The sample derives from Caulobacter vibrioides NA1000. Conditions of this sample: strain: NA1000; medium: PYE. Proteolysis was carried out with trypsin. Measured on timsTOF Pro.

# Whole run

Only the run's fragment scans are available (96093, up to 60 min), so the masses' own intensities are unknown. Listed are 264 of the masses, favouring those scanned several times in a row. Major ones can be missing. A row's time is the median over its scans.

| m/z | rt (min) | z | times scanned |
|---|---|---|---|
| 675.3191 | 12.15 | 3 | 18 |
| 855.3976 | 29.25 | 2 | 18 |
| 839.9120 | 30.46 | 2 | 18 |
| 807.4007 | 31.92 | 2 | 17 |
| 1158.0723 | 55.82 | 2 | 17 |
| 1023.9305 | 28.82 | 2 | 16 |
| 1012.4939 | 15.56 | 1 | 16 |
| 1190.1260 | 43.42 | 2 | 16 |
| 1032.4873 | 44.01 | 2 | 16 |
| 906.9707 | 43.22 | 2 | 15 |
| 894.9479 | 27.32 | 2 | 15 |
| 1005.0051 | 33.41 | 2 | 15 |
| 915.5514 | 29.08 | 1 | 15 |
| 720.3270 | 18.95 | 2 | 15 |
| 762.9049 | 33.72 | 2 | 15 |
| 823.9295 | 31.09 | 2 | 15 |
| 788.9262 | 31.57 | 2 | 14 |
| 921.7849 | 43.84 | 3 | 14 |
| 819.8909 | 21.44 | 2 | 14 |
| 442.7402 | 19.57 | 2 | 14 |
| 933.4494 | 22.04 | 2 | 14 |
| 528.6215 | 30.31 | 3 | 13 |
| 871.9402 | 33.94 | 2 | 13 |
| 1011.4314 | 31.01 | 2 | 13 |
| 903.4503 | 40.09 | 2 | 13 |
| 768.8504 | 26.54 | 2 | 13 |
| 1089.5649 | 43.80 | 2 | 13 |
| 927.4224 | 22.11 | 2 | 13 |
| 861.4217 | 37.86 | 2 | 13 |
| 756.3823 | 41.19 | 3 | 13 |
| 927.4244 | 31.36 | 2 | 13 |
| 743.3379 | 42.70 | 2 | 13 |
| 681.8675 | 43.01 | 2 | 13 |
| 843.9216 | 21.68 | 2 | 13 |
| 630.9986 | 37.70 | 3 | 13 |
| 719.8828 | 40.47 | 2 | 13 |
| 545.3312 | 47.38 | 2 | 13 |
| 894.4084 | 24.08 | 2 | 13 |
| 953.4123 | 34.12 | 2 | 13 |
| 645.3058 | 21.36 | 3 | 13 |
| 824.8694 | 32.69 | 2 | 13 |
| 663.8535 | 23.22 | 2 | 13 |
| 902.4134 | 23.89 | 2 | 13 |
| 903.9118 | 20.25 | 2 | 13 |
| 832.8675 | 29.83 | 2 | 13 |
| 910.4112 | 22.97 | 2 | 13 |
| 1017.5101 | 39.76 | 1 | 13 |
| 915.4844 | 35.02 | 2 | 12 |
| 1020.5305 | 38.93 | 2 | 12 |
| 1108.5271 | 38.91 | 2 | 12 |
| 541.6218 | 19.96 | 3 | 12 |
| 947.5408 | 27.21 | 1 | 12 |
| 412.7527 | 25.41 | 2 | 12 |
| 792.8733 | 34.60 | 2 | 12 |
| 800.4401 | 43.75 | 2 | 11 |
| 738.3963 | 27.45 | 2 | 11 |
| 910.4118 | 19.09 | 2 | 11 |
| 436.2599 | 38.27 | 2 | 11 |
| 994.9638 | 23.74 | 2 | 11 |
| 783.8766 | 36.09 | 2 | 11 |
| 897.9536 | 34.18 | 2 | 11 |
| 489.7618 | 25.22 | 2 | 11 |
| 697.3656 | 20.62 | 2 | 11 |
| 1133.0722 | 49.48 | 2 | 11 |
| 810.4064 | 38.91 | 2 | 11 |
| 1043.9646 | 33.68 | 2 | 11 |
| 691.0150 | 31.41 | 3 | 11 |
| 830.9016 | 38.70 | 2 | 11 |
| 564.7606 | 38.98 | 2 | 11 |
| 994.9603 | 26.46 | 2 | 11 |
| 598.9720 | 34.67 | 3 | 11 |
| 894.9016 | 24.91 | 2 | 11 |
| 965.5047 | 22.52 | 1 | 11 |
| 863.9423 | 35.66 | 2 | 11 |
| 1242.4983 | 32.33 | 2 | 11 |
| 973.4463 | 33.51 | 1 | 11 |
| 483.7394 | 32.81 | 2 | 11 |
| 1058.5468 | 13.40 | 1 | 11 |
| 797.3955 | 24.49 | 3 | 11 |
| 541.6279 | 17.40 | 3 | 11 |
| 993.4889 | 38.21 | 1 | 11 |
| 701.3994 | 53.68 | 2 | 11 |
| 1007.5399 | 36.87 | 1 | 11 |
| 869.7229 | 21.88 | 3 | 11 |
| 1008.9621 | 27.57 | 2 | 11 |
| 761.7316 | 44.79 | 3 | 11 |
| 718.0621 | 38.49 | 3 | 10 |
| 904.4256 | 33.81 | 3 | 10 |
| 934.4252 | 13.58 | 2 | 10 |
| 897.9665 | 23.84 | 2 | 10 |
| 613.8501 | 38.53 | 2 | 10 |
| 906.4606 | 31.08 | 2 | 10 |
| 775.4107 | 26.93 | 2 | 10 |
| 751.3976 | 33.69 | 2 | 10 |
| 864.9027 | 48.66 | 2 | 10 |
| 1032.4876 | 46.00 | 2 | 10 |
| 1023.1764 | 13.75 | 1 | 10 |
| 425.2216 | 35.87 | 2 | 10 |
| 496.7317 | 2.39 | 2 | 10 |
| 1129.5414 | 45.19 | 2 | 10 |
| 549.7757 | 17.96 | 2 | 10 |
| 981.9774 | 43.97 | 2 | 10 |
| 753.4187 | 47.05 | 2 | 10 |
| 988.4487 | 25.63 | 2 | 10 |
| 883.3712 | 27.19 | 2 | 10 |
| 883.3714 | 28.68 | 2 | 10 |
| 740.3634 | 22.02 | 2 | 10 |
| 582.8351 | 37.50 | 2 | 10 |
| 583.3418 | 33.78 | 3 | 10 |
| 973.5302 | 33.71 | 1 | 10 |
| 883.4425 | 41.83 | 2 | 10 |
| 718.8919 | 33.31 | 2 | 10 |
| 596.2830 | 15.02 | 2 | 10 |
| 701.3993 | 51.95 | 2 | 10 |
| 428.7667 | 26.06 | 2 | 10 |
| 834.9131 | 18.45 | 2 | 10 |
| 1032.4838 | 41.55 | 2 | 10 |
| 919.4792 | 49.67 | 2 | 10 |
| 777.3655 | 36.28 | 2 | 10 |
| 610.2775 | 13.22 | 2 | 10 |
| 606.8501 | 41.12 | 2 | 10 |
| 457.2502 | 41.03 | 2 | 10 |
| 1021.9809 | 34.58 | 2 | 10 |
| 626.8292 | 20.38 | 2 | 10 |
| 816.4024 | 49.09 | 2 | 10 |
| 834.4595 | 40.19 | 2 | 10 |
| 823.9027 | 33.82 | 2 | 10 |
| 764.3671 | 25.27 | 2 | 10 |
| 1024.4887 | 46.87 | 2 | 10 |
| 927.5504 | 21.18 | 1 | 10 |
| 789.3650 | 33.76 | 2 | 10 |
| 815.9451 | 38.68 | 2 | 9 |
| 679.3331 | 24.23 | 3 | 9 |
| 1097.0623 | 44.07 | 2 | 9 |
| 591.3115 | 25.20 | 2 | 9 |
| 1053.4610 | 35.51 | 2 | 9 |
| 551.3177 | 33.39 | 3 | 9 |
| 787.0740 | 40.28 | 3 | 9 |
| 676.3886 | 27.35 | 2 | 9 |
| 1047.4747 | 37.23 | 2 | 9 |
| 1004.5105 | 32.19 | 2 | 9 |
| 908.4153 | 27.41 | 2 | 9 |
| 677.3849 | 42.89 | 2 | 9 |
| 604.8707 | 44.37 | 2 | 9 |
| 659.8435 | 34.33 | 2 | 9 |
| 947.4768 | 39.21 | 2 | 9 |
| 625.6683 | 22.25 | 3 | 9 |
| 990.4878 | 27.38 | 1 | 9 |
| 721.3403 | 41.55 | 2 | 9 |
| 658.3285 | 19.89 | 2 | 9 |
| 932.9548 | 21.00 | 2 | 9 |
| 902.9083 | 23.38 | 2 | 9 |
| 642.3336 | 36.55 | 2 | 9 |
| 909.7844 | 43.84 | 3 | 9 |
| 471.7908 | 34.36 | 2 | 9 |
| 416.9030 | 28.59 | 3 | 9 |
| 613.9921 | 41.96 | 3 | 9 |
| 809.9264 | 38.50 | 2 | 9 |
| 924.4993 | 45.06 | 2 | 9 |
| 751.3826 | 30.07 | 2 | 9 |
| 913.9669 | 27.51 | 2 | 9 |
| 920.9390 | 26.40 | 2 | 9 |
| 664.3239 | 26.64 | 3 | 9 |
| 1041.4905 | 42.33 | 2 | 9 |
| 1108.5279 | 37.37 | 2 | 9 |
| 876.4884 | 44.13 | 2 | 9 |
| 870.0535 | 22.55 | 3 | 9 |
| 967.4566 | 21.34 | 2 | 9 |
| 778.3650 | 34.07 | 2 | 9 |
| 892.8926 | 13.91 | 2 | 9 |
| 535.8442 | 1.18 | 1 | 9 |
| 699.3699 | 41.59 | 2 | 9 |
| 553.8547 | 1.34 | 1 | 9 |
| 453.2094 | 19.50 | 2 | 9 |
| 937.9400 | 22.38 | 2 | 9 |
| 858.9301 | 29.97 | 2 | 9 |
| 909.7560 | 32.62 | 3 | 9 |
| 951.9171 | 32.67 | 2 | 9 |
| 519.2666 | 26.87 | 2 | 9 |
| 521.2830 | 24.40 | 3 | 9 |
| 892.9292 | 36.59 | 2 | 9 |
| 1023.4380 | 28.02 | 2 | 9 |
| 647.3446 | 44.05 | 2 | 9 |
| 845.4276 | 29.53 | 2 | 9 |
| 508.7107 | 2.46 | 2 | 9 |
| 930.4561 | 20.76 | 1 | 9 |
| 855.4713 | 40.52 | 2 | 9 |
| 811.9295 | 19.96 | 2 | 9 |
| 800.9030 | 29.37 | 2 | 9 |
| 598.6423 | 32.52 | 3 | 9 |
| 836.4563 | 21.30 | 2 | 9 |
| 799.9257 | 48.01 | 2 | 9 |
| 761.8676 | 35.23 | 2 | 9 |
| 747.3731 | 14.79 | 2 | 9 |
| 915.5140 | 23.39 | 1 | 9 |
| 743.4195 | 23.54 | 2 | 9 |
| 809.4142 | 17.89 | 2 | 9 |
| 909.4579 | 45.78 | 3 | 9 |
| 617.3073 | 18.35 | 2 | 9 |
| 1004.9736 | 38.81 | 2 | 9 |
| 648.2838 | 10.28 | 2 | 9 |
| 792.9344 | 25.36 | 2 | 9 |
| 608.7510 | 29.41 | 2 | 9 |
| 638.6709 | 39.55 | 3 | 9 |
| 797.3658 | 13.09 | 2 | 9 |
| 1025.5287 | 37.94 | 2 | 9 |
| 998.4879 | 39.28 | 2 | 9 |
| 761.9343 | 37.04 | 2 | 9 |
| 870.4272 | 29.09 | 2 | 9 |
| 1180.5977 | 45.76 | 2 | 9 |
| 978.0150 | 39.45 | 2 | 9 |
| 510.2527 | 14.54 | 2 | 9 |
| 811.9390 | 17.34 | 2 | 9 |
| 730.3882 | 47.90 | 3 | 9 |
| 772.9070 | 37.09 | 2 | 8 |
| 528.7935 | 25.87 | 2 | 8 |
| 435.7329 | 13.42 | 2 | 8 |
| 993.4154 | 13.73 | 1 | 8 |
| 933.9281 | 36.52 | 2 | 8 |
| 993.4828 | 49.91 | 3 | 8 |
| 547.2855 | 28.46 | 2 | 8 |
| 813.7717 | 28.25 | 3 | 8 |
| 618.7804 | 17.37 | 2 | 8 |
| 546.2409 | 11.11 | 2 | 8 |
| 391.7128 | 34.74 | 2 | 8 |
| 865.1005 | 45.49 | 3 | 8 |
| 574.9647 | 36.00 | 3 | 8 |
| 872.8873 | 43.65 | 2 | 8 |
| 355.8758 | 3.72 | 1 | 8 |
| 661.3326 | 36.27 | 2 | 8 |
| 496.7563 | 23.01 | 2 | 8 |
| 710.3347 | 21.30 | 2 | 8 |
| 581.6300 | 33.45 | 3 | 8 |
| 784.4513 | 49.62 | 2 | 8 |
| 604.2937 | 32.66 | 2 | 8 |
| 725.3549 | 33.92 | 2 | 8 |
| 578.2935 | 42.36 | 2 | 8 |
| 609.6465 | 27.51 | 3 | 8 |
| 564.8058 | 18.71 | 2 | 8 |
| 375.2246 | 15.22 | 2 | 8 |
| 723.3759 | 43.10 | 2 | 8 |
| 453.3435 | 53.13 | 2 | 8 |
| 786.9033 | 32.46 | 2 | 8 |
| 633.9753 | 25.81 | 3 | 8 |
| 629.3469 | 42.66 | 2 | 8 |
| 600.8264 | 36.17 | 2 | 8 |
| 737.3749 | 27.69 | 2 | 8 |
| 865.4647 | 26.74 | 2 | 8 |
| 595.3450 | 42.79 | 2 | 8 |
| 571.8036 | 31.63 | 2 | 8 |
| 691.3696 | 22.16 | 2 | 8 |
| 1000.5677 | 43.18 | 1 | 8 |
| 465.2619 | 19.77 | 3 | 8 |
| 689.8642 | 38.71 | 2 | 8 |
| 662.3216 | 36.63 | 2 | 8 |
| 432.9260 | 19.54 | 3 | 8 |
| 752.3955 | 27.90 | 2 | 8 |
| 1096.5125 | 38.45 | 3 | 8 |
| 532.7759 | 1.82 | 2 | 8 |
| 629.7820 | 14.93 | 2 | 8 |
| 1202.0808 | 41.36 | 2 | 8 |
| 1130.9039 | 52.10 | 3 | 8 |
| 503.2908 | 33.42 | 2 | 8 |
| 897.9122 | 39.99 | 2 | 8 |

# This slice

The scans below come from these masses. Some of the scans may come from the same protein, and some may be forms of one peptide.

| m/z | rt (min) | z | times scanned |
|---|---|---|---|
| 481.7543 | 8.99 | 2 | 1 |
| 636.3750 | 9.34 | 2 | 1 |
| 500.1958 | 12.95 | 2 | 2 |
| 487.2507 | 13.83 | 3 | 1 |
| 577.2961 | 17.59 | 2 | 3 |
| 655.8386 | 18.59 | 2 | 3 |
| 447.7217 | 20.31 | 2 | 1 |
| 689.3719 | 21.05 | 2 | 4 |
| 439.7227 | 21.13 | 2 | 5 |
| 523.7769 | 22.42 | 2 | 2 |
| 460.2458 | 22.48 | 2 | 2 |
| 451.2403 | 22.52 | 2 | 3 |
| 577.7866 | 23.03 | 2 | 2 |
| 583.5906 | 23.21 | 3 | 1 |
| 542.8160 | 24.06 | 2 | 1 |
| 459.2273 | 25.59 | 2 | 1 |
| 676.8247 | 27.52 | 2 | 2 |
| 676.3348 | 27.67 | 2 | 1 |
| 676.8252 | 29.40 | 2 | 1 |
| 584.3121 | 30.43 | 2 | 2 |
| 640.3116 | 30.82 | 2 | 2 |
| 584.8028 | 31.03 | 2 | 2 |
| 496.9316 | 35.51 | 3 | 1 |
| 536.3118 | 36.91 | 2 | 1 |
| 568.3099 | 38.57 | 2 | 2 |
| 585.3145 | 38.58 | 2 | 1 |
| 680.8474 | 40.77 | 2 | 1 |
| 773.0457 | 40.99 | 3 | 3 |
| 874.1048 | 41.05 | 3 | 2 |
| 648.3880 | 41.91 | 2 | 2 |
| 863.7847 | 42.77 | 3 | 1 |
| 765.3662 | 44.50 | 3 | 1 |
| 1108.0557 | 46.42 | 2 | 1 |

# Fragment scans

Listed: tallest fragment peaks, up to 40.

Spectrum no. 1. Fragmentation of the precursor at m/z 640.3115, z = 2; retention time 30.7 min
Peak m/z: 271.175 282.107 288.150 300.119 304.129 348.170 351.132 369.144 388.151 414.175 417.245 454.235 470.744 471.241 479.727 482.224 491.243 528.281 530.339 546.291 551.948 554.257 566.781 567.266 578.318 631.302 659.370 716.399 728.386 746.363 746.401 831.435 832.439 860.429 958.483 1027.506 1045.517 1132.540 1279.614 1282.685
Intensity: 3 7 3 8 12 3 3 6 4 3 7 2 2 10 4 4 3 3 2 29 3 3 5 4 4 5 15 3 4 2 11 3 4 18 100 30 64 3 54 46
Peak identities: 417.245 -> y3 +EIR | 546.291 -> y4 +E | 659.370 -> y5 +I | 746.401 -> y6 +S | 958.483 -> y8 +PD | 1045.517 -> y9 +S | 1132.540 -> y10 +S | 566.781 -> y10^2+ | 271.175 -> y2-NH3 | 528.281 -> y4-H2O | 728.386 -> y6-H2O | 470.744 -> y8-H2O^2+ | 471.241 -> y8-NH3^2+ | 1027.506 -> y9-H2O | 304.129 -> b3-H2O | 631.302 -> p-H2O^2+ | 1279.614 -> p | 282.107 -> internal-SPD-H2O | 300.119 -> internal-SPD
Proposed peptide: FSSPDSIEEIR (0.99)

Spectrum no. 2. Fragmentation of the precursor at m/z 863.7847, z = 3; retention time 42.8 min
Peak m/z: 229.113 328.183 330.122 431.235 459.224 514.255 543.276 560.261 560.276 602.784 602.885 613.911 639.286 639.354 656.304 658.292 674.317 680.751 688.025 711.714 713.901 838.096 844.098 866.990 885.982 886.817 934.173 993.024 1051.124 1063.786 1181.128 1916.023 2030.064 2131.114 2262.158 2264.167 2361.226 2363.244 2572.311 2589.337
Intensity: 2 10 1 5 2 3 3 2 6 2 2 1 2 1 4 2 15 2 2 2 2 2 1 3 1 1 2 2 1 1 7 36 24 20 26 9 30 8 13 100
Peak identities: 713.901 -> y14^2+ | 1916.023 -> y19 | 2030.064 -> y20 +N | 2131.114 -> y21 +T | 2262.158 -> y22 +M | 2361.226 -> y23 +V | 328.183 -> b3 +VEV | 459.224 -> b4 +M | 560.276 -> b5 +T | 674.317 -> b6 +N | 656.304 -> b6-H2O | 431.235 -> a4 | 2589.337 -> p
Proposed peptide: VEVMTNPSAAYRPDGSGGVINLITK (0.90)

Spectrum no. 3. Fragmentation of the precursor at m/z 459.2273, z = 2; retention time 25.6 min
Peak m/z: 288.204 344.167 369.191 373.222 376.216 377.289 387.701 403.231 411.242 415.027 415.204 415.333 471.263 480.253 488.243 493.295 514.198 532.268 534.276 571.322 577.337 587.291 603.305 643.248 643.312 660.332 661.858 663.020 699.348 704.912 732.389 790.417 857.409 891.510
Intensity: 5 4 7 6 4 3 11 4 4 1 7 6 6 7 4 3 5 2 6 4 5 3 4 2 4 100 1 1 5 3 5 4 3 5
Peak identities: 288.204 -> y2 +LR | 403.231 -> y3 +D | 532.268 -> y4 +E | 603.305 -> y5 +A | 660.332 -> y6 +G | 643.312 -> y6-NH3
Proposed peptide: AWGAEDLR (0.99)

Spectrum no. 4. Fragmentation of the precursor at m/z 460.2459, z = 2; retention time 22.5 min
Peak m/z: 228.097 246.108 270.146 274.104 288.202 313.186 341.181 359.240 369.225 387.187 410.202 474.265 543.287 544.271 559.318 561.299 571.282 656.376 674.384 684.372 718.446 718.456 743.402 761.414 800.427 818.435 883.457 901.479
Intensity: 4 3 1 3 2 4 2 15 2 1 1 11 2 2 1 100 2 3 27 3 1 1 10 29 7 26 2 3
Peak identities: 288.202 -> y2 +LR | 359.240 -> y3 +A | 474.265 -> y4 +D | 561.299 -> y5 +S | 674.384 -> y6 +I | 761.414 -> y7 +S | 818.435 -> y8 +G | 246.108 -> b3 +TGS | 543.287 -> y5-H2O | 544.271 -> y5-NH3 | 656.376 -> y6-H2O | 743.402 -> y7-H2O | 800.427 -> y8-H2O | 228.097 -> b3-H2O | 341.181 -> b4-H2O | 274.104 -> internal-SDA | 387.187 -> internal-ISDA
Proposed peptide: TGSISDALR (0.99)

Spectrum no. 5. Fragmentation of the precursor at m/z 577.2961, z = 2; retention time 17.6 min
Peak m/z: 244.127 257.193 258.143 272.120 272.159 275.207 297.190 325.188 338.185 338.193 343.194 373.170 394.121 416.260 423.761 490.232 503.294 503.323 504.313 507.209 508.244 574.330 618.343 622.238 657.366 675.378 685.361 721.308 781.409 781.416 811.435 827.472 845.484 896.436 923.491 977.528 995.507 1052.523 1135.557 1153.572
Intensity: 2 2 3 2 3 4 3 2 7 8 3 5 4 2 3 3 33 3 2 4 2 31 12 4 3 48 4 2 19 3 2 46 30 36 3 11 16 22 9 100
Peak identities: 275.207 -> y2 +KK | 503.323 -> y4 +LD | 618.343 -> y5 +D | 781.409 -> y6 +Y | 896.436 -> y7 +D | 995.507 -> y8 +V | 1052.523 -> y9 +G | 258.143 -> b3 +TGV | 373.170 -> b4 +D | 1153.572 -> p | 394.121 -> internal-DYD | 507.209 -> internal-DYDL
Proposed peptide: TGVDYDLDKK (0.90)

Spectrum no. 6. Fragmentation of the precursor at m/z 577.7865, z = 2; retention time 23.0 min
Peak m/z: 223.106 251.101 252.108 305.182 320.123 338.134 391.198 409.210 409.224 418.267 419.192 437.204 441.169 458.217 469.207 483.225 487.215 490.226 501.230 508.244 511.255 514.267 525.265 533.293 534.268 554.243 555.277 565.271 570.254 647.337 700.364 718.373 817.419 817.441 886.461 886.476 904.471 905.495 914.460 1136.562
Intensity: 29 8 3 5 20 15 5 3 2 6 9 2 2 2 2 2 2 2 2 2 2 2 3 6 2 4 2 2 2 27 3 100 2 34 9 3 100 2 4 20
Peak identities: 305.182 -> y3 +SAK | 418.267 -> y4 +L | 533.293 -> y5 +D | 647.337 -> y6 +N | 718.373 -> y7 +A | 817.441 -> y8 +V | 409.224 -> y8^2+ | 904.471 -> y9 +S | 534.268 -> y10^2+ +Y | 251.101 -> b2 +SY | 338.134 -> b3 +S | 437.204 -> b4 +V | 508.244 -> b5 +A | 700.364 -> y7-H2O | 886.461 -> y9-H2O | 525.265 -> y10-H2O^2+ | 320.123 -> b3-H2O | 419.192 -> b4-H2O | 490.226 -> b5-H2O | 223.106 -> a2 | 409.210 -> a4
Proposed peptide: SYSVANDLSAK (0.99)

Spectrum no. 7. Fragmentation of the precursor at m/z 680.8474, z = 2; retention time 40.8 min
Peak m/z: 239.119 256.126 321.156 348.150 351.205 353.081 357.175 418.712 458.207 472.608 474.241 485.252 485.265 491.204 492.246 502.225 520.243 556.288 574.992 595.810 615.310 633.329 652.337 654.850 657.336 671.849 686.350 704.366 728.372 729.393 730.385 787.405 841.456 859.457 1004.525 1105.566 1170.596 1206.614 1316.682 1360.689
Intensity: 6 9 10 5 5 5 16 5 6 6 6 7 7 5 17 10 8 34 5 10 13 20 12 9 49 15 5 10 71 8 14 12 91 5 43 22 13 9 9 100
Peak identities: 485.252 -> y3 +FYR | 556.288 -> y4 +A | 657.336 -> y5 +T | 728.372 -> y6 +A | 841.456 -> y7 +L | 1004.525 -> y8 +Y | 1105.566 -> y9 +T | 1206.614 -> y10 +T | 652.337 -> y11^2+ +P | 256.126 -> b3 +GPT | 357.175 -> b4 +T | 520.243 -> b5 +Y | 633.329 -> b6 +L | 704.366 -> b7 +A | 321.156 -> y2-NH3 | 502.225 -> b5-H2O | 615.310 -> b6-H2O | 686.350 -> b7-H2O | 787.405 -> b8-H2O | 492.246 -> a5 | 671.849 -> p-H2O^2+ | 1360.689 -> p
Proposed peptide: GPTTYLATAFYR (0.99)

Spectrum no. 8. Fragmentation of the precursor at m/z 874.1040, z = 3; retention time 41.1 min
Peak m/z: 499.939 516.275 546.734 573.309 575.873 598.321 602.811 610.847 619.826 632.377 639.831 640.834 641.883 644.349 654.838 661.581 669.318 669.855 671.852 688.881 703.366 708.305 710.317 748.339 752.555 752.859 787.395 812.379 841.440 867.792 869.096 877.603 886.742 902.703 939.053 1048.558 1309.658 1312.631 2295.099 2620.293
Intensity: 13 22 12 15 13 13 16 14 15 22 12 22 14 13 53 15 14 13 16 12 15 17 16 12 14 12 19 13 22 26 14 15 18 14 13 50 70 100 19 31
Peak identities: 1312.631 -> y10 | 1048.558 -> b10 | 573.309 -> b11^2+ +P | 654.838 -> b12^2+ +Y | 703.366 -> b13^2+ +P | 841.440 -> b15^2+ +IY | 2620.293 -> p
Proposed peptide: VARPGPQDLNPYPIYQDPYNFR (0.60)

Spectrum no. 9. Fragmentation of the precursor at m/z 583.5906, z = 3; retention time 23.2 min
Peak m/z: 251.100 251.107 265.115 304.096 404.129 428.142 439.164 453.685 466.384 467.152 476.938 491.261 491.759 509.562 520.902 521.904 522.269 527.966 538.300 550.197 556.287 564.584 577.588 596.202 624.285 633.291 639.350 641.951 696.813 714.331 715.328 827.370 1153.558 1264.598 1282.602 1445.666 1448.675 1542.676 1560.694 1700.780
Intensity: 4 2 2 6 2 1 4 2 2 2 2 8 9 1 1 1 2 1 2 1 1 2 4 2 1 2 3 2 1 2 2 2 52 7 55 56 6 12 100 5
Peak identities: 538.300 -> y4 | 639.350 -> y5 +T | 491.261 -> y8^2+ +GRE | 1153.558 -> y10 +GD | 1282.602 -> y11 +E | 1445.666 -> y12 +Y | 1560.694 -> y13 +D | 520.902 -> y13^3+ | 564.584 -> y14^3+ +M | 304.096 -> b3 +GMD | 596.202 -> b5 +YE | 1264.598 -> y11-H2O | 633.291 -> y11-NH3^2+ | 714.331 -> y12-H2O^2+ | 1542.676 -> y13-H2O | 577.588 -> p-H2O^3+ | 491.759 -> y8^2+ isotope
Proposed peptide: GMDYEGDGRETYLSR (0.99)

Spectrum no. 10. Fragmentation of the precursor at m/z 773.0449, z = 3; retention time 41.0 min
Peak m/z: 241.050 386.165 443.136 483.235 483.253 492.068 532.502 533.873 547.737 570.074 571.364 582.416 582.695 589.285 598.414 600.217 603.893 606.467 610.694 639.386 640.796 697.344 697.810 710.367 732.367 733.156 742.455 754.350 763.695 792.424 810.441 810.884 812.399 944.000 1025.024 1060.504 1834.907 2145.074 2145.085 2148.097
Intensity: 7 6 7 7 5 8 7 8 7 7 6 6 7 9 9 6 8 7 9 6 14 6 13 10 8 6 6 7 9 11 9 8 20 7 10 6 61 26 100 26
Peak identities: 547.737 -> y10^2+ | 697.810 -> y13^2+ +DGK | 754.350 -> y14^2+ +I | 810.884 -> y15^2+ +L | 1834.907 -> y17 +TI | 2145.074 -> y20 +PNV | 697.344 -> b7 | 810.441 -> b8 +L | 792.424 -> b8-H2O
Proposed peptide: GDPNVTILIDGKPSGMFNGDNR (0.90)

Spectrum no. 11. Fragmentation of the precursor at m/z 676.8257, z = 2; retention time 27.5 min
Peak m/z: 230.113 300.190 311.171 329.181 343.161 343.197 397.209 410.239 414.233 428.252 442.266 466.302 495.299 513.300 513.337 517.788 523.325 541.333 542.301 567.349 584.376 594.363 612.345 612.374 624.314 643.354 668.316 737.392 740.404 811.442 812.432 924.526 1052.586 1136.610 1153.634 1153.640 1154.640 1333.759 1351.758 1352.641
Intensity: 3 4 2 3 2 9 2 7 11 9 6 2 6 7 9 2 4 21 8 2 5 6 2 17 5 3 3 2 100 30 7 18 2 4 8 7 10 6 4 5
Peak identities: 624.314 -> y6 | 737.392 -> y7 +L | 343.161 -> b3 +LND | 668.316 -> p-NH3^2+ | 1352.641 -> p
Proposed peptide: LNDAN[+0.9840]SLSAGFSR (0.45); alternatively LN[+0.9840]DANSLSAGFSR (0.10)
The peaks do not settle the modification site.

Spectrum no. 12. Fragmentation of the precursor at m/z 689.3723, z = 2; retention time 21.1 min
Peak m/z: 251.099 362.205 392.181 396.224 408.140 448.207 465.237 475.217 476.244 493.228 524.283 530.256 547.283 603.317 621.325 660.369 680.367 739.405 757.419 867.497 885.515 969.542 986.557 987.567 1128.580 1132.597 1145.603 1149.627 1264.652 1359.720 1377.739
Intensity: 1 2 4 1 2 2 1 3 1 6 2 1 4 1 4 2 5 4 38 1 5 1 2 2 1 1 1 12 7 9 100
Peak identities: 362.205 -> y3 +QSK | 476.244 -> y4 +N | 547.283 -> y5 +A | 660.369 -> y6 +L | 757.419 -> y7 +P | 885.515 -> y8 +K | 986.557 -> y9 +T | 1149.627 -> y10 +Y | 1264.652 -> y11 +D | 392.181 -> b3 +LDY | 493.228 -> b4 +T | 621.325 -> b5 +K | 530.256 -> y5-NH3 | 739.405 -> y7-H2O | 867.497 -> y8-H2O | 969.542 -> y9-NH3 | 1132.597 -> y10-NH3 | 475.217 -> b4-H2O | 603.317 -> b5-H2O | 465.237 -> a4 | 680.367 -> p-H2O^2+ | 1377.739 -> p | 396.224 -> internal-PLAN | 524.283 -> internal-PLANQ | 987.567 -> y9 isotope
Proposed peptide: LDYTKPLANQSK (0.99)

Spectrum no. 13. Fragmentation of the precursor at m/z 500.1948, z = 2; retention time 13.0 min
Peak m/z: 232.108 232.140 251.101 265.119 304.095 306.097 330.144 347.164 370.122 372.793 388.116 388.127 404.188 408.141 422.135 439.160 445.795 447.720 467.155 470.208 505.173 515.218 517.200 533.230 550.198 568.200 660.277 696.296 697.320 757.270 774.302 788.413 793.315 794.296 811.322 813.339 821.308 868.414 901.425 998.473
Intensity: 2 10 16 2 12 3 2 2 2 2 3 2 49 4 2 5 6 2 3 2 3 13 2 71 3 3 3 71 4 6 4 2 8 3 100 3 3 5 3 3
Compared with scan 9, the neutral mass is about 749.37 Da lighter. The peaks in common include scan 9's b3. Moved by the same mass: scan 9's y10 to 404.188 (y4 here), y11 to 533.230 (y5 here), y12 to 696.296 (y6 here), y13 to 811.322 (y7 here).
Peak identities: 232.140 -> y2 +GR | 347.164 -> y3 +D | 404.188 -> y4 +G | 533.230 -> y5 +E | 696.296 -> y6 +Y | 811.322 -> y7 +D | 304.095 -> b3 +GMD | 467.155 -> b4 +Y | 330.144 -> y3-NH3 | 515.218 -> y5-H2O | 793.315 -> y7-H2O | 794.296 -> y7-NH3 | 408.141 -> internal-DYE
Proposed peptide: GMDYEGDGR (0.99)

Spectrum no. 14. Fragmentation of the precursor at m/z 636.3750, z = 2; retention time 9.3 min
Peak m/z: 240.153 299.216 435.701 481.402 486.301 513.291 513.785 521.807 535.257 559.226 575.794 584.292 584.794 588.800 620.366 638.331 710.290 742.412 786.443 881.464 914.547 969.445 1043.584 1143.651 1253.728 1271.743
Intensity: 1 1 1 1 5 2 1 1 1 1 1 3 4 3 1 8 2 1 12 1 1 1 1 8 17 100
Peak identities: 786.443 -> y8 | 914.547 -> y9 +K | 521.807 -> y10^2+ +Q | 1143.651 -> y11 +T | 486.301 -> b4 | 513.291 -> y10-NH3^2+ | 1271.743 -> p
Proposed peptide: KTQKPGVTGTVR (0.90)

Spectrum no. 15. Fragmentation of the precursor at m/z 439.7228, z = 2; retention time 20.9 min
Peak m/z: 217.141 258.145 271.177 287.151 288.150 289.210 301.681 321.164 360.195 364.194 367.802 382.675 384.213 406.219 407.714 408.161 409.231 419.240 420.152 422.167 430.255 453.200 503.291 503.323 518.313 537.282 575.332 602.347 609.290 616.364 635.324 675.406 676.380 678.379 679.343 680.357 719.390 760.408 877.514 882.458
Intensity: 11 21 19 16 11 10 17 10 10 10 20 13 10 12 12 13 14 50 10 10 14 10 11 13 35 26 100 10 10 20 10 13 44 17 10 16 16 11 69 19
Peak identities: 419.240 -> y3 +MIR | 518.313 -> y4 +V | 575.332 -> y5 +G | 676.380 -> y6 +T | 271.177 -> y2-NH3 | 258.145 -> internal-TGV
Proposed peptide: DSTGVMIR (0.99)

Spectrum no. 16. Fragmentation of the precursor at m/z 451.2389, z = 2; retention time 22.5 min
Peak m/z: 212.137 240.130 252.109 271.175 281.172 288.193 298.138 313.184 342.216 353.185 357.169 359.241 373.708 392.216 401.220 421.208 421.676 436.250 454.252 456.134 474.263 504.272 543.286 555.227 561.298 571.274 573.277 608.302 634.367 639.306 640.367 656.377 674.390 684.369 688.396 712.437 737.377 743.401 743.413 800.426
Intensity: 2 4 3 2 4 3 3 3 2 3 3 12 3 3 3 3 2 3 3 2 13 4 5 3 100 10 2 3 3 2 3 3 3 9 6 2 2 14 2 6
Peak identities: none
Proposed peptide: unknown

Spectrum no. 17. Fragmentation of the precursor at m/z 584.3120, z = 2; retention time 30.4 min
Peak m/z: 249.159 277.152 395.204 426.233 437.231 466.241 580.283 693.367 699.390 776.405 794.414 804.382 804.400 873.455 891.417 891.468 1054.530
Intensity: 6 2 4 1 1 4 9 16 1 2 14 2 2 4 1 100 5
Peak identities: 395.204 -> y3 +GYR | 466.241 -> y4 +A | 580.283 -> y5 +N | 693.367 -> y6 +L | 794.414 -> y7 +T | 891.468 -> y8 +P | 1054.530 -> y9 +Y | 277.152 -> b2 +LY | 776.405 -> y7-H2O | 873.455 -> y8-H2O | 437.231 -> y8-H2O^2+ | 249.159 -> a2 | 426.233 -> internal-PTLN
Proposed peptide: LYPTLNAGYR (0.99)

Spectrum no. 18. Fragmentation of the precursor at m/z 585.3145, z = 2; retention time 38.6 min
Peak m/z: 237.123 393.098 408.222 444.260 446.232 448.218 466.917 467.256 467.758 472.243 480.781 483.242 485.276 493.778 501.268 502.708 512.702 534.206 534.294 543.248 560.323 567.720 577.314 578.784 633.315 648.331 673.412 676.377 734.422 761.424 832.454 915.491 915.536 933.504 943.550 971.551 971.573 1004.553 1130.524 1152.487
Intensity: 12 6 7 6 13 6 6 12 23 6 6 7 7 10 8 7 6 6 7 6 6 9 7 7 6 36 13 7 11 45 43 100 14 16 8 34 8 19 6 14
Peak identities: 237.123 -> y2 +AF | 485.276 -> b5 | 648.331 -> b6 +Y | 761.424 -> b7 +L | 832.454 -> b8 +A | 933.504 -> b9 +T | 467.256 -> b9^2+ | 1004.553 -> b10 +A | 408.222 -> b8-NH3^2+ | 915.491 -> b9-H2O | 493.778 -> b10-H2O^2+
Proposed peptide: KGPTTYLATAF (0.99)

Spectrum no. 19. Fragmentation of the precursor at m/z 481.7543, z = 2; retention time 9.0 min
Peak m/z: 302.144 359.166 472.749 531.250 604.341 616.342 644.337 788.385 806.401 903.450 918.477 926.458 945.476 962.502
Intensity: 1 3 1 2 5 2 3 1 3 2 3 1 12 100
Peak identities: 604.341 -> y6 | 806.401 -> y8 +SD | 359.166 -> b3 +RSD | 531.250 -> b5 +TA | 644.337 -> b6 +L | 788.385 -> b8 +SG | 302.144 -> y3-NH3 | 616.342 -> a6 | 472.749 -> p-H2O^2+ | 962.502 -> p
Proposed peptide: RSDTALSGR (0.90)

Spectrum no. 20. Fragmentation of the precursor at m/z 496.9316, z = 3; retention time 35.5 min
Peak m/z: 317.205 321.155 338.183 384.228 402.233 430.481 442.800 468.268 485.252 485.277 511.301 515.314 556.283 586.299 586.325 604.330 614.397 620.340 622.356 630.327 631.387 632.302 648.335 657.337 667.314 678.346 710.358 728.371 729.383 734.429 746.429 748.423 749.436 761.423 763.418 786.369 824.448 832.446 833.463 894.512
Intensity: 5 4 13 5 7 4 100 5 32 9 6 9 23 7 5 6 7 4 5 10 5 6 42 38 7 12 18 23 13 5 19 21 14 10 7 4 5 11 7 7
Against scan 7, the neutral mass is about 128.09 Da heavier. The peaks in common include scan 7's y3, y4, y5 and y6. Moved by the same mass: scan 7's b3 to 384.228 (b4 here), b4 to 485.277 (b5 here), b5 to 648.335 (b6 here), b6 to 761.423 (b7 here), b7 to 832.446 (b8 here).
Peak identities: 338.183 -> y2 +YR | 485.252 -> y3 +F | 556.283 -> y4 +A | 657.337 -> y5 +T | 728.371 -> y6 +A | 384.228 -> b4 | 485.277 -> b5 +T | 648.335 -> b6 +Y | 761.423 -> b7 +L | 832.446 -> b8 +A | 321.155 -> y2-NH3 | 710.358 -> y6-H2O | 630.327 -> b6-H2O | 620.340 -> a6
Proposed peptide: KGPTTYLATAFYR (0.99)

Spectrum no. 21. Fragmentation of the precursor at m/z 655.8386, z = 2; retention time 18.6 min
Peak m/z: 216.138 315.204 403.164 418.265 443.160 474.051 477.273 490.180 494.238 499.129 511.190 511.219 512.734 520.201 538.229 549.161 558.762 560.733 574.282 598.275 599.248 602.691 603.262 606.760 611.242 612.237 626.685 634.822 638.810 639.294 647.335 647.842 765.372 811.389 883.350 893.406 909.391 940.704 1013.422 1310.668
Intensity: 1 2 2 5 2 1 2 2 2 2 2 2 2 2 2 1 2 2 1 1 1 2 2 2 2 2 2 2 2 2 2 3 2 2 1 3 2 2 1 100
Relative to scan 6, this peptide measures about 156.10 Da heavier. Recurring here: that scan's y4 and y6. Shifted by that mass: scan 6's b3 to 494.238 (b4 here).
Peak identities: 418.265 -> y4 | 647.335 -> y6 +ND | 494.238 -> b4 | 893.406 -> b8 | 574.282 -> b11-NH3^2+ | 1310.668 -> p
Proposed peptide: RSYSVANDLSAK (0.90)

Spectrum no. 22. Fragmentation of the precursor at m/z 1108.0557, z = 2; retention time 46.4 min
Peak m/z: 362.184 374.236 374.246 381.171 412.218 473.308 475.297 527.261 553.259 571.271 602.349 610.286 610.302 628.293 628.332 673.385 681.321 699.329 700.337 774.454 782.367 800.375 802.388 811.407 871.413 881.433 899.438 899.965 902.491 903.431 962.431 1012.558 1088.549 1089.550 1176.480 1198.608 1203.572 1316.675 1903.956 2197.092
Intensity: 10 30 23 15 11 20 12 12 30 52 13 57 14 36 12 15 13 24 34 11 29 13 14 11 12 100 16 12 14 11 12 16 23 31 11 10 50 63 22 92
Peak identities: 374.236 -> y3 +LNK | 473.308 -> y4 +V | 602.349 -> y5 +E | 673.385 -> y6 +A | 902.491 -> y8 +QT | 1088.549 -> y10 +AD | 1203.572 -> y11 +D | 1316.675 -> y12 +L | 1903.956 -> y19 | 571.271 -> b6 | 628.293 -> b7 +G | 699.329 -> b8 +A | 800.375 -> b9 +T | 899.438 -> b10 +V | 1198.608 -> b13 +LDA | 899.965 -> y18-H2O^2+ | 381.171 -> b4-H2O | 553.259 -> b6-H2O | 610.286 -> b7-H2O | 681.321 -> b8-H2O | 782.367 -> b9-H2O | 881.433 -> b10-H2O | 1089.550 -> y10 isotope
Proposed peptide: [-17.0265]-QSLSATGATVLDADQTAEVLNK (0.99)

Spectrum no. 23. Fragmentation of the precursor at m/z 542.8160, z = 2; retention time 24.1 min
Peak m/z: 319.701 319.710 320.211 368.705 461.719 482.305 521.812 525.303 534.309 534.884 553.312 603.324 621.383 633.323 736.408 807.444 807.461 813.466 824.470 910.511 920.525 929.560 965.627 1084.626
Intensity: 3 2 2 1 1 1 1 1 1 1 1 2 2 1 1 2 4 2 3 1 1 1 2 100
Peak identities: 482.305 -> y4 | 319.710 -> y5^2+ +R | 824.470 -> y7 +AD | 603.324 -> b5 | 813.466 -> b7 +PL | 910.511 -> b8 +P | 621.383 -> y5-NH3 | 736.408 -> y6-NH3 | 368.705 -> y6-NH3^2+ | 807.444 -> y7-NH3 | 920.525 -> y8-NH3 | 534.309 -> p-NH3^2+ | 1084.626 -> p
Proposed peptide: FLADRPLPR (0.90)

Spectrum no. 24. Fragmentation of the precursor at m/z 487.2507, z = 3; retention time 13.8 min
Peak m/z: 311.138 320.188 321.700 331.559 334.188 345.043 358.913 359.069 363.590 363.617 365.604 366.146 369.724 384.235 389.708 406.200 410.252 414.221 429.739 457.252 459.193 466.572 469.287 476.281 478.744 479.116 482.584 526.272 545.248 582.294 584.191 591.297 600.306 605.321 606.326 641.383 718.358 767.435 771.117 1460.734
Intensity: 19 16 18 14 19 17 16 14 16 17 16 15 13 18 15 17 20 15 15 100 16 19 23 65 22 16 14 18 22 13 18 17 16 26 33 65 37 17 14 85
Peak identities: 476.281 -> y4 | 605.321 -> y5 +E | 718.358 -> b7 | 414.221 -> b3-H2O | 591.297 -> b11-NH3^2+
Proposed peptide: RQFTGAGHELTSR (0.90)

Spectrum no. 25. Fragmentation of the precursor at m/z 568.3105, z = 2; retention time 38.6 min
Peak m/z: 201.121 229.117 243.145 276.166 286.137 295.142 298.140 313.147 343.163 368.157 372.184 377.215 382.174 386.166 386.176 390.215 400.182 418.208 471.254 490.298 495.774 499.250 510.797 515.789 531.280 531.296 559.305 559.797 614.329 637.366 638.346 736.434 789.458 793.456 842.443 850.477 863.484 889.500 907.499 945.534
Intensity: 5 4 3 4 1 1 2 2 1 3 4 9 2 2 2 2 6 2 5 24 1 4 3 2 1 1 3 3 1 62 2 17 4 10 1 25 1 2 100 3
Peak identities: 276.166 -> y2 +TR | 377.215 -> y3 +T | 490.298 -> y4 +L | 637.366 -> y5 +F | 736.434 -> y6 +V | 793.456 -> y7 +G | 850.477 -> y8 +G | 907.499 -> y9 +G | 510.797 -> y10^2+ +L | 229.117 -> b2 +DL | 286.137 -> b3 +G | 343.163 -> b4 +G | 400.182 -> b5 +G | 499.250 -> b6 +V | 382.174 -> b5-H2O | 842.443 -> b9-H2O | 201.121 -> a2 | 372.184 -> a5 | 471.254 -> a6 | 559.305 -> p-H2O^2+ | 559.797 -> p-NH3^2+
Proposed peptide: DLGGGVFLTTR (0.99)

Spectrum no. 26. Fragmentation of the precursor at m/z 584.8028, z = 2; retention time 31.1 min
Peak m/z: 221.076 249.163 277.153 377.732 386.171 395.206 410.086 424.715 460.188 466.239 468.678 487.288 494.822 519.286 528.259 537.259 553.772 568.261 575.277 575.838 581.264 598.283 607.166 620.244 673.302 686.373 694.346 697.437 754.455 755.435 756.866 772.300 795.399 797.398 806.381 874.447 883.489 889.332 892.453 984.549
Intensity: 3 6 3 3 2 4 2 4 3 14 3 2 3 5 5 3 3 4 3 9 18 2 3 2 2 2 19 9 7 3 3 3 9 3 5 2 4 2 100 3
Compared with scan 17, the neutral mass is about 0.98 Da heavier. Recurring here: scan 17's b2, y3 and y4. Moved by the same mass: scan 17's y5 to 581.264, y6 to 694.346, y7 to 795.399, y8 to 892.453.
Peak identities: 395.206 -> y3 +GYR | 466.239 -> y4 +A | 581.264 -> y5 +N[+0.9840] | 694.346 -> y6 +L | 795.399 -> y7 +T | 892.453 -> y8 +P | 528.259 -> y9^2+ +Y | 277.153 -> b2 +LY | 874.447 -> y8-H2O | 249.163 -> a2
Proposed peptide: LYPTLN[+0.9840]AGYR (0.99)

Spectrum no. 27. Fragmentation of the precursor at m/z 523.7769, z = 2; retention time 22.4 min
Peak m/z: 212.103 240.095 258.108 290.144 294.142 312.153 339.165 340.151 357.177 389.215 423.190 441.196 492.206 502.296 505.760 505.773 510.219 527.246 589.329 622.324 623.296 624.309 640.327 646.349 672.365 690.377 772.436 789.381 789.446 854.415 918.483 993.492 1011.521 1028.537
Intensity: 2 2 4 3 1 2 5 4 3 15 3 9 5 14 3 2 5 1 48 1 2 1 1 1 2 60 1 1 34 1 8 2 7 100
Peak identities: 290.144 -> y2 +DR | 389.215 -> y3 +V | 502.296 -> y4 +I | 589.329 -> y5 +S | 690.377 -> y6 +T | 789.446 -> y7 +V | 918.483 -> y8 +E | 258.108 -> b2 +QE | 357.177 -> b3 +V | 672.365 -> y6-H2O | 240.095 -> b2-H2O | 339.165 -> b3-H2O | 340.151 -> b3-NH3 | 441.196 -> b4-NH3 | 527.246 -> b5-H2O | 640.327 -> b6-H2O | 854.415 -> b8-H2O
Proposed peptide: QEVTSIVDR (0.99)

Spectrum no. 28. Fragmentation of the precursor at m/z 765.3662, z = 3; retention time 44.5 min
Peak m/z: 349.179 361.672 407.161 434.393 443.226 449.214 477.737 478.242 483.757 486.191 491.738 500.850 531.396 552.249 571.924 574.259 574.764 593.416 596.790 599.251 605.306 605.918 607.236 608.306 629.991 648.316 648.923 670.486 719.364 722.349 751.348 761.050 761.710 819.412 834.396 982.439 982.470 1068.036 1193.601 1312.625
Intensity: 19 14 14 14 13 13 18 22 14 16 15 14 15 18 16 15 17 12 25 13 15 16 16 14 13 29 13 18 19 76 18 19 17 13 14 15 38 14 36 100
Peak identities: 1312.625 -> y10 | 608.306 -> b6 | 722.349 -> b7 +N | 819.412 -> b8 +P | 982.470 -> b9 +Y | 648.316 -> y10-NH3^2+ | 407.161 -> internal-YQD
Proposed peptide: PGPQDLNPYPIYQDPYNFR (0.50)

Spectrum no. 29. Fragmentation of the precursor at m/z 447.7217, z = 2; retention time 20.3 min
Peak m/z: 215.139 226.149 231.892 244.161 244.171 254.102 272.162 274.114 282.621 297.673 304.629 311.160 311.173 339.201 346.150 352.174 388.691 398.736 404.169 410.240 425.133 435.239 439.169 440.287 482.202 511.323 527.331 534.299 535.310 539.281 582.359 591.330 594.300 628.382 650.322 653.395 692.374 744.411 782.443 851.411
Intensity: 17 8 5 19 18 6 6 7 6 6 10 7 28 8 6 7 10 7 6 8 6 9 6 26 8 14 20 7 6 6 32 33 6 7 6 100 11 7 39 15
Compared with scan 15, the neutral mass is about 16.00 Da heavier. Moved by the same mass: that scan's y3 to 435.239, y4 to 534.299, y5 to 591.330, y6 to 692.374.
Peak identities: 435.239 -> y3 +M[+15.9949]IR | 534.299 -> y4 +V | 591.330 -> y5 +G | 692.374 -> y6 +T | 527.331 -> y5-CH4SO | 628.382 -> y6-CH4SO
Proposed peptide: DSTGVM[+15.9949]IR (0.90)
Another precursor seems to contribute: LEAAAPVPK/2 at m/z 448.26, with 440.287 -> y4 | 511.323 -> y5 | 582.359 -> y6 | 653.395 -> y7 | 782.443 -> y8

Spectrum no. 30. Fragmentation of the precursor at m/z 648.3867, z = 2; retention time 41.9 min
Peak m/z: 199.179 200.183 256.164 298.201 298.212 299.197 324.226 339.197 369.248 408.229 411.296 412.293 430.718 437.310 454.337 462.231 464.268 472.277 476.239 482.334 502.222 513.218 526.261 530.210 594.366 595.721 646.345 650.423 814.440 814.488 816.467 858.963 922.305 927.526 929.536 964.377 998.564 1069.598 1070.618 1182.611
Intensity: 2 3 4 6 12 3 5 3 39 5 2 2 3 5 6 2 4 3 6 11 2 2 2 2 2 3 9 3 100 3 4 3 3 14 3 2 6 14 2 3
Peak identities: 476.239 -> y4 | 646.345 -> y6 +GI | 814.440 -> y8 +PA | 927.526 -> y9 +L | 464.268 -> y9^2+ | 998.564 -> y10 +A | 1069.598 -> y11 +A | 298.212 -> b3 +LIA | 369.248 -> b4 +A | 482.334 -> b5 +L | 650.423 -> b7 +PA | 199.179 -> a2 | 454.337 -> a5 | 256.164 -> internal-IAA
Proposed peptide: LIAALPAGISVDR (0.99)

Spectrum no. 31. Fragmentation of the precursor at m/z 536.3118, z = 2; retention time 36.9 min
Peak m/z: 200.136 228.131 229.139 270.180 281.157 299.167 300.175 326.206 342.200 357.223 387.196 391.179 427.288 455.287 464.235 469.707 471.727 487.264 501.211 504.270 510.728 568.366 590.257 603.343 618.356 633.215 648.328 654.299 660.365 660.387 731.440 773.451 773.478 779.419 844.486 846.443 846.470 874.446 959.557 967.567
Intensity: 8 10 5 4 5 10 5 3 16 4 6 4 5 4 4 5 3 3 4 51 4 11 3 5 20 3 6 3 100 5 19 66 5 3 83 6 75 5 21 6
Peak identities: 504.270 -> y4 | 603.343 -> y5 +V | 660.365 -> y6 +G | 773.451 -> y7 +I | 844.486 -> y8 +A | 228.131 -> b2 +NL | 299.167 -> b3 +A | 281.157 -> b3-H2O | 200.136 -> a2 | 270.180 -> internal-IGV
Proposed peptide: NLAIGVLSER (0.99)
Another precursor seems to contribute: ILDLITTQR/2 at m/z 536.82, with 342.200 -> b3 | 455.287 -> b4 | 568.366 -> b5 | 618.356 -> y5 | 731.440 -> y6

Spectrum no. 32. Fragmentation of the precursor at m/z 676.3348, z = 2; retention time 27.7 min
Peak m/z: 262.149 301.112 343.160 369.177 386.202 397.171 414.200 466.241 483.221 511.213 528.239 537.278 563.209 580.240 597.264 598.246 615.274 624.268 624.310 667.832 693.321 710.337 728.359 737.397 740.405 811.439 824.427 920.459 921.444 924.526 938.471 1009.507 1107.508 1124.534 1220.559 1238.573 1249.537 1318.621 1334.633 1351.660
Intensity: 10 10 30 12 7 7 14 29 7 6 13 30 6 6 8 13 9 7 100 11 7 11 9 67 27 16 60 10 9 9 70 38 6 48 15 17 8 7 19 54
Peak identities: 262.149 -> y2 +SR | 466.241 -> y4 +GF | 537.278 -> y5 +A | 624.310 -> y6 +S | 737.397 -> y7 +L | 824.427 -> y8 +S | 938.471 -> y9 +N | 1009.507 -> y10 +A | 1124.534 -> y11 +D | 1238.573 -> y12 +N | 343.160 -> b3 +LND | 414.200 -> b4 +A | 528.239 -> b5 +N | 615.274 -> b6 +S | 728.359 -> b7 +L | 920.459 -> y9-H2O | 921.444 -> y9-NH3 | 1107.508 -> y11-NH3 | 1220.559 -> y12-H2O | 397.171 -> b4-NH3 | 511.213 -> b5-NH3 | 597.264 -> b6-H2O | 598.246 -> b6-NH3 | 386.202 -> a4 | 1351.660 -> p | 301.112 -> internal-NDA
Proposed peptide: LNDANSLSAGFSR (0.99)

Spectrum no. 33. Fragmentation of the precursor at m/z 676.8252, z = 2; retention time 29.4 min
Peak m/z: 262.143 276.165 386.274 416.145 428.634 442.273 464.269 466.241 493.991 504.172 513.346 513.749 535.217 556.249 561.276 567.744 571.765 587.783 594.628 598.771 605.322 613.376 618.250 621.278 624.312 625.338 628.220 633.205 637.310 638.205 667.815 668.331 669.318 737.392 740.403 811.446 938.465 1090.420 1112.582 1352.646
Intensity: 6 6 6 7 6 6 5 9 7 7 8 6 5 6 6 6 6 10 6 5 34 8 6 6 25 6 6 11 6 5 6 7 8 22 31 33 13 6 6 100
Compared with scan 32, the neutral mass is about 0.98 Da heavier. The peaks in common include scan 32's y4, y6, y7 and y9.
Peak identities: 466.241 -> y4 | 624.312 -> y6 +SA | 737.392 -> y7 +L | 938.465 -> y9 +NS | 667.815 -> p-H2O^2+ | 1352.646 -> p
Proposed peptide: LN[+0.9840]DANSLSAGFSR (0.85)

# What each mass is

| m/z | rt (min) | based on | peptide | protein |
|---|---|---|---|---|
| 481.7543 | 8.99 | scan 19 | RSDTALSGR | TonB-dependent receptor (A0A0H3C6P3) |
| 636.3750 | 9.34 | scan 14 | KTQKPGVTGTVR | TonB-dependent receptor (A0A0H3C6P3) |
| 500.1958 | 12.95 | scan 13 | GMDYEGDGR | TonB-dependent receptor (A0A0H3C6P3) |
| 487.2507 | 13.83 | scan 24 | RQFTGAGHELTSR | TonB-dependent receptor (A0A0H3C6P3) |
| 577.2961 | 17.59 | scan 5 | TGVDYDLDKK | TonB-dependent receptor (A0A0H3C6P3) |
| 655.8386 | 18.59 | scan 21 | RSYSVANDLSAK | TonB-dependent receptor (A0A0H3C6P3) |
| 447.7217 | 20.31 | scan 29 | DSTGVM[+15.9949]IR | TonB-dependent receptor (A0A0H3C6P3) |
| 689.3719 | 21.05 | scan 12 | LDYTKPLANQSK | TonB-dependent receptor (A0A0H3C6P3) |
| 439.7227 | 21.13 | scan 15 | DSTGVMIR | TonB-dependent receptor (A0A0H3C6P3) |
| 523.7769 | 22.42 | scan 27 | QEVTSIVDR | TonB-dependent receptor (A0A0H3C6P3) |
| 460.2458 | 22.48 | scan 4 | TGSISDALR | TonB-dependent receptor (A0A0H3C6P3) |
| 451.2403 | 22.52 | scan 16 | unknown | - |
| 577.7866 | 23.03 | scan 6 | SYSVANDLSAK | TonB-dependent receptor (A0A0H3C6P3) |
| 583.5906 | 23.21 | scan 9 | GMDYEGDGRETYLSR | TonB-dependent receptor (A0A0H3C6P3) |
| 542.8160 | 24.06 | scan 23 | FLADRPLPR | Glycosyltransferase family 1 protein (A0A0H3J1H3) |
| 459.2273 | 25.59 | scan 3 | AWGAEDLR | Glycosyltransferase family 1 protein (A0A0H3J1H3) |
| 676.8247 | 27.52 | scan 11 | LNDAN[+0.9840]SLSAGFSR (only a guess) | TonB-dependent receptor (A0A0H3C6P3), if the peptide is right |
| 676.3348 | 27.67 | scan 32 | LNDANSLSAGFSR | TonB-dependent receptor (A0A0H3C6P3) |
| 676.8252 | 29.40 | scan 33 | LN[+0.9840]DANSLSAGFSR | TonB-dependent receptor (A0A0H3C6P3) |
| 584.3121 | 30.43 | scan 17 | LYPTLNAGYR | TonB-dependent receptor (A0A0H3C6P3) |
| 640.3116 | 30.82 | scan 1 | FSSPDSIEEIR | Glycosyltransferase family 1 protein (A0A0H3J1H3) |
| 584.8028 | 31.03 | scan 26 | LYPTLN[+0.9840]AGYR | TonB-dependent receptor (A0A0H3C6P3) |
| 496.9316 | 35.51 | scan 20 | KGPTTYLATAFYR | TonB-dependent receptor (A0A0H3C6P3) |
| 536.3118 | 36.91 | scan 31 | NLAIGVLSER | Glycosyltransferase family 1 protein (A0A0H3J1H3) |
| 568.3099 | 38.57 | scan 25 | DLGGGVFLTTR | TonB-dependent receptor (A0A0H3C6P3) |
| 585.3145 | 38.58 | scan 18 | KGPTTYLATAF | TonB-dependent receptor (A0A0H3C6P3) |
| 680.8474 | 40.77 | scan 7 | GPTTYLATAFYR | TonB-dependent receptor (A0A0H3C6P3) |
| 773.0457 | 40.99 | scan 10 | GDPNVTILIDGKPSGMFNGDNR | TonB-dependent receptor (A0A0H3C6P3) |
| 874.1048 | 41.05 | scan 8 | VARPGPQDLNPYPIYQDPYNFR (uncertain) | TonB-dependent receptor (A0A0H3C6P3), if the peptide is right |
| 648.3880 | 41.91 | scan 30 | LIAALPAGISVDR | Glycosyltransferase family 1 protein (A0A0H3J1H3) |
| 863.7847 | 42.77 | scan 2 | VEVMTNPSAAYRPDGSGGVINLITK | TonB-dependent receptor (A0A0H3C6P3) |
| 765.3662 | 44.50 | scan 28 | PGPQDLNPYPIYQDPYNFR (uncertain) | TonB-dependent receptor (A0A0H3C6P3), if the peptide is right |
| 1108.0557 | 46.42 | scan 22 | [-17.0265]-QSLSATGATVLDADQTAEVLNK | TonB-dependent receptor (A0A0H3C6P3) |

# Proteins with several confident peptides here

- Scans 1, 3, 23, 30 and 31: 5 peptides of Glycosyltransferase family 1 protein (CCNA_03922, A0A0H3J1H3). These scans cover residues 24-36, 62-72, 140-149, 217-225 and 310-317 of its 353 residues.
- Scans 2, 4, 5, 6, 7, 9, 10, 12, 13, 14, 15, 17, 18, 19, 20, 21, 22, 24, 25, 26, 27, 29, 32 and 33: 21 peptides of TonB-dependent receptor (CCNA_00858, A0A0H3C6P3). These scans cover residues 70-90, 107-128, 143-179, 214-244, 252-261, 272-286, 299-306, 317-329, 371-382, 470-492, 537-549, 561-571 and 618-626 of its 737 residues. Scans 8, 11 and 28 may belong here too.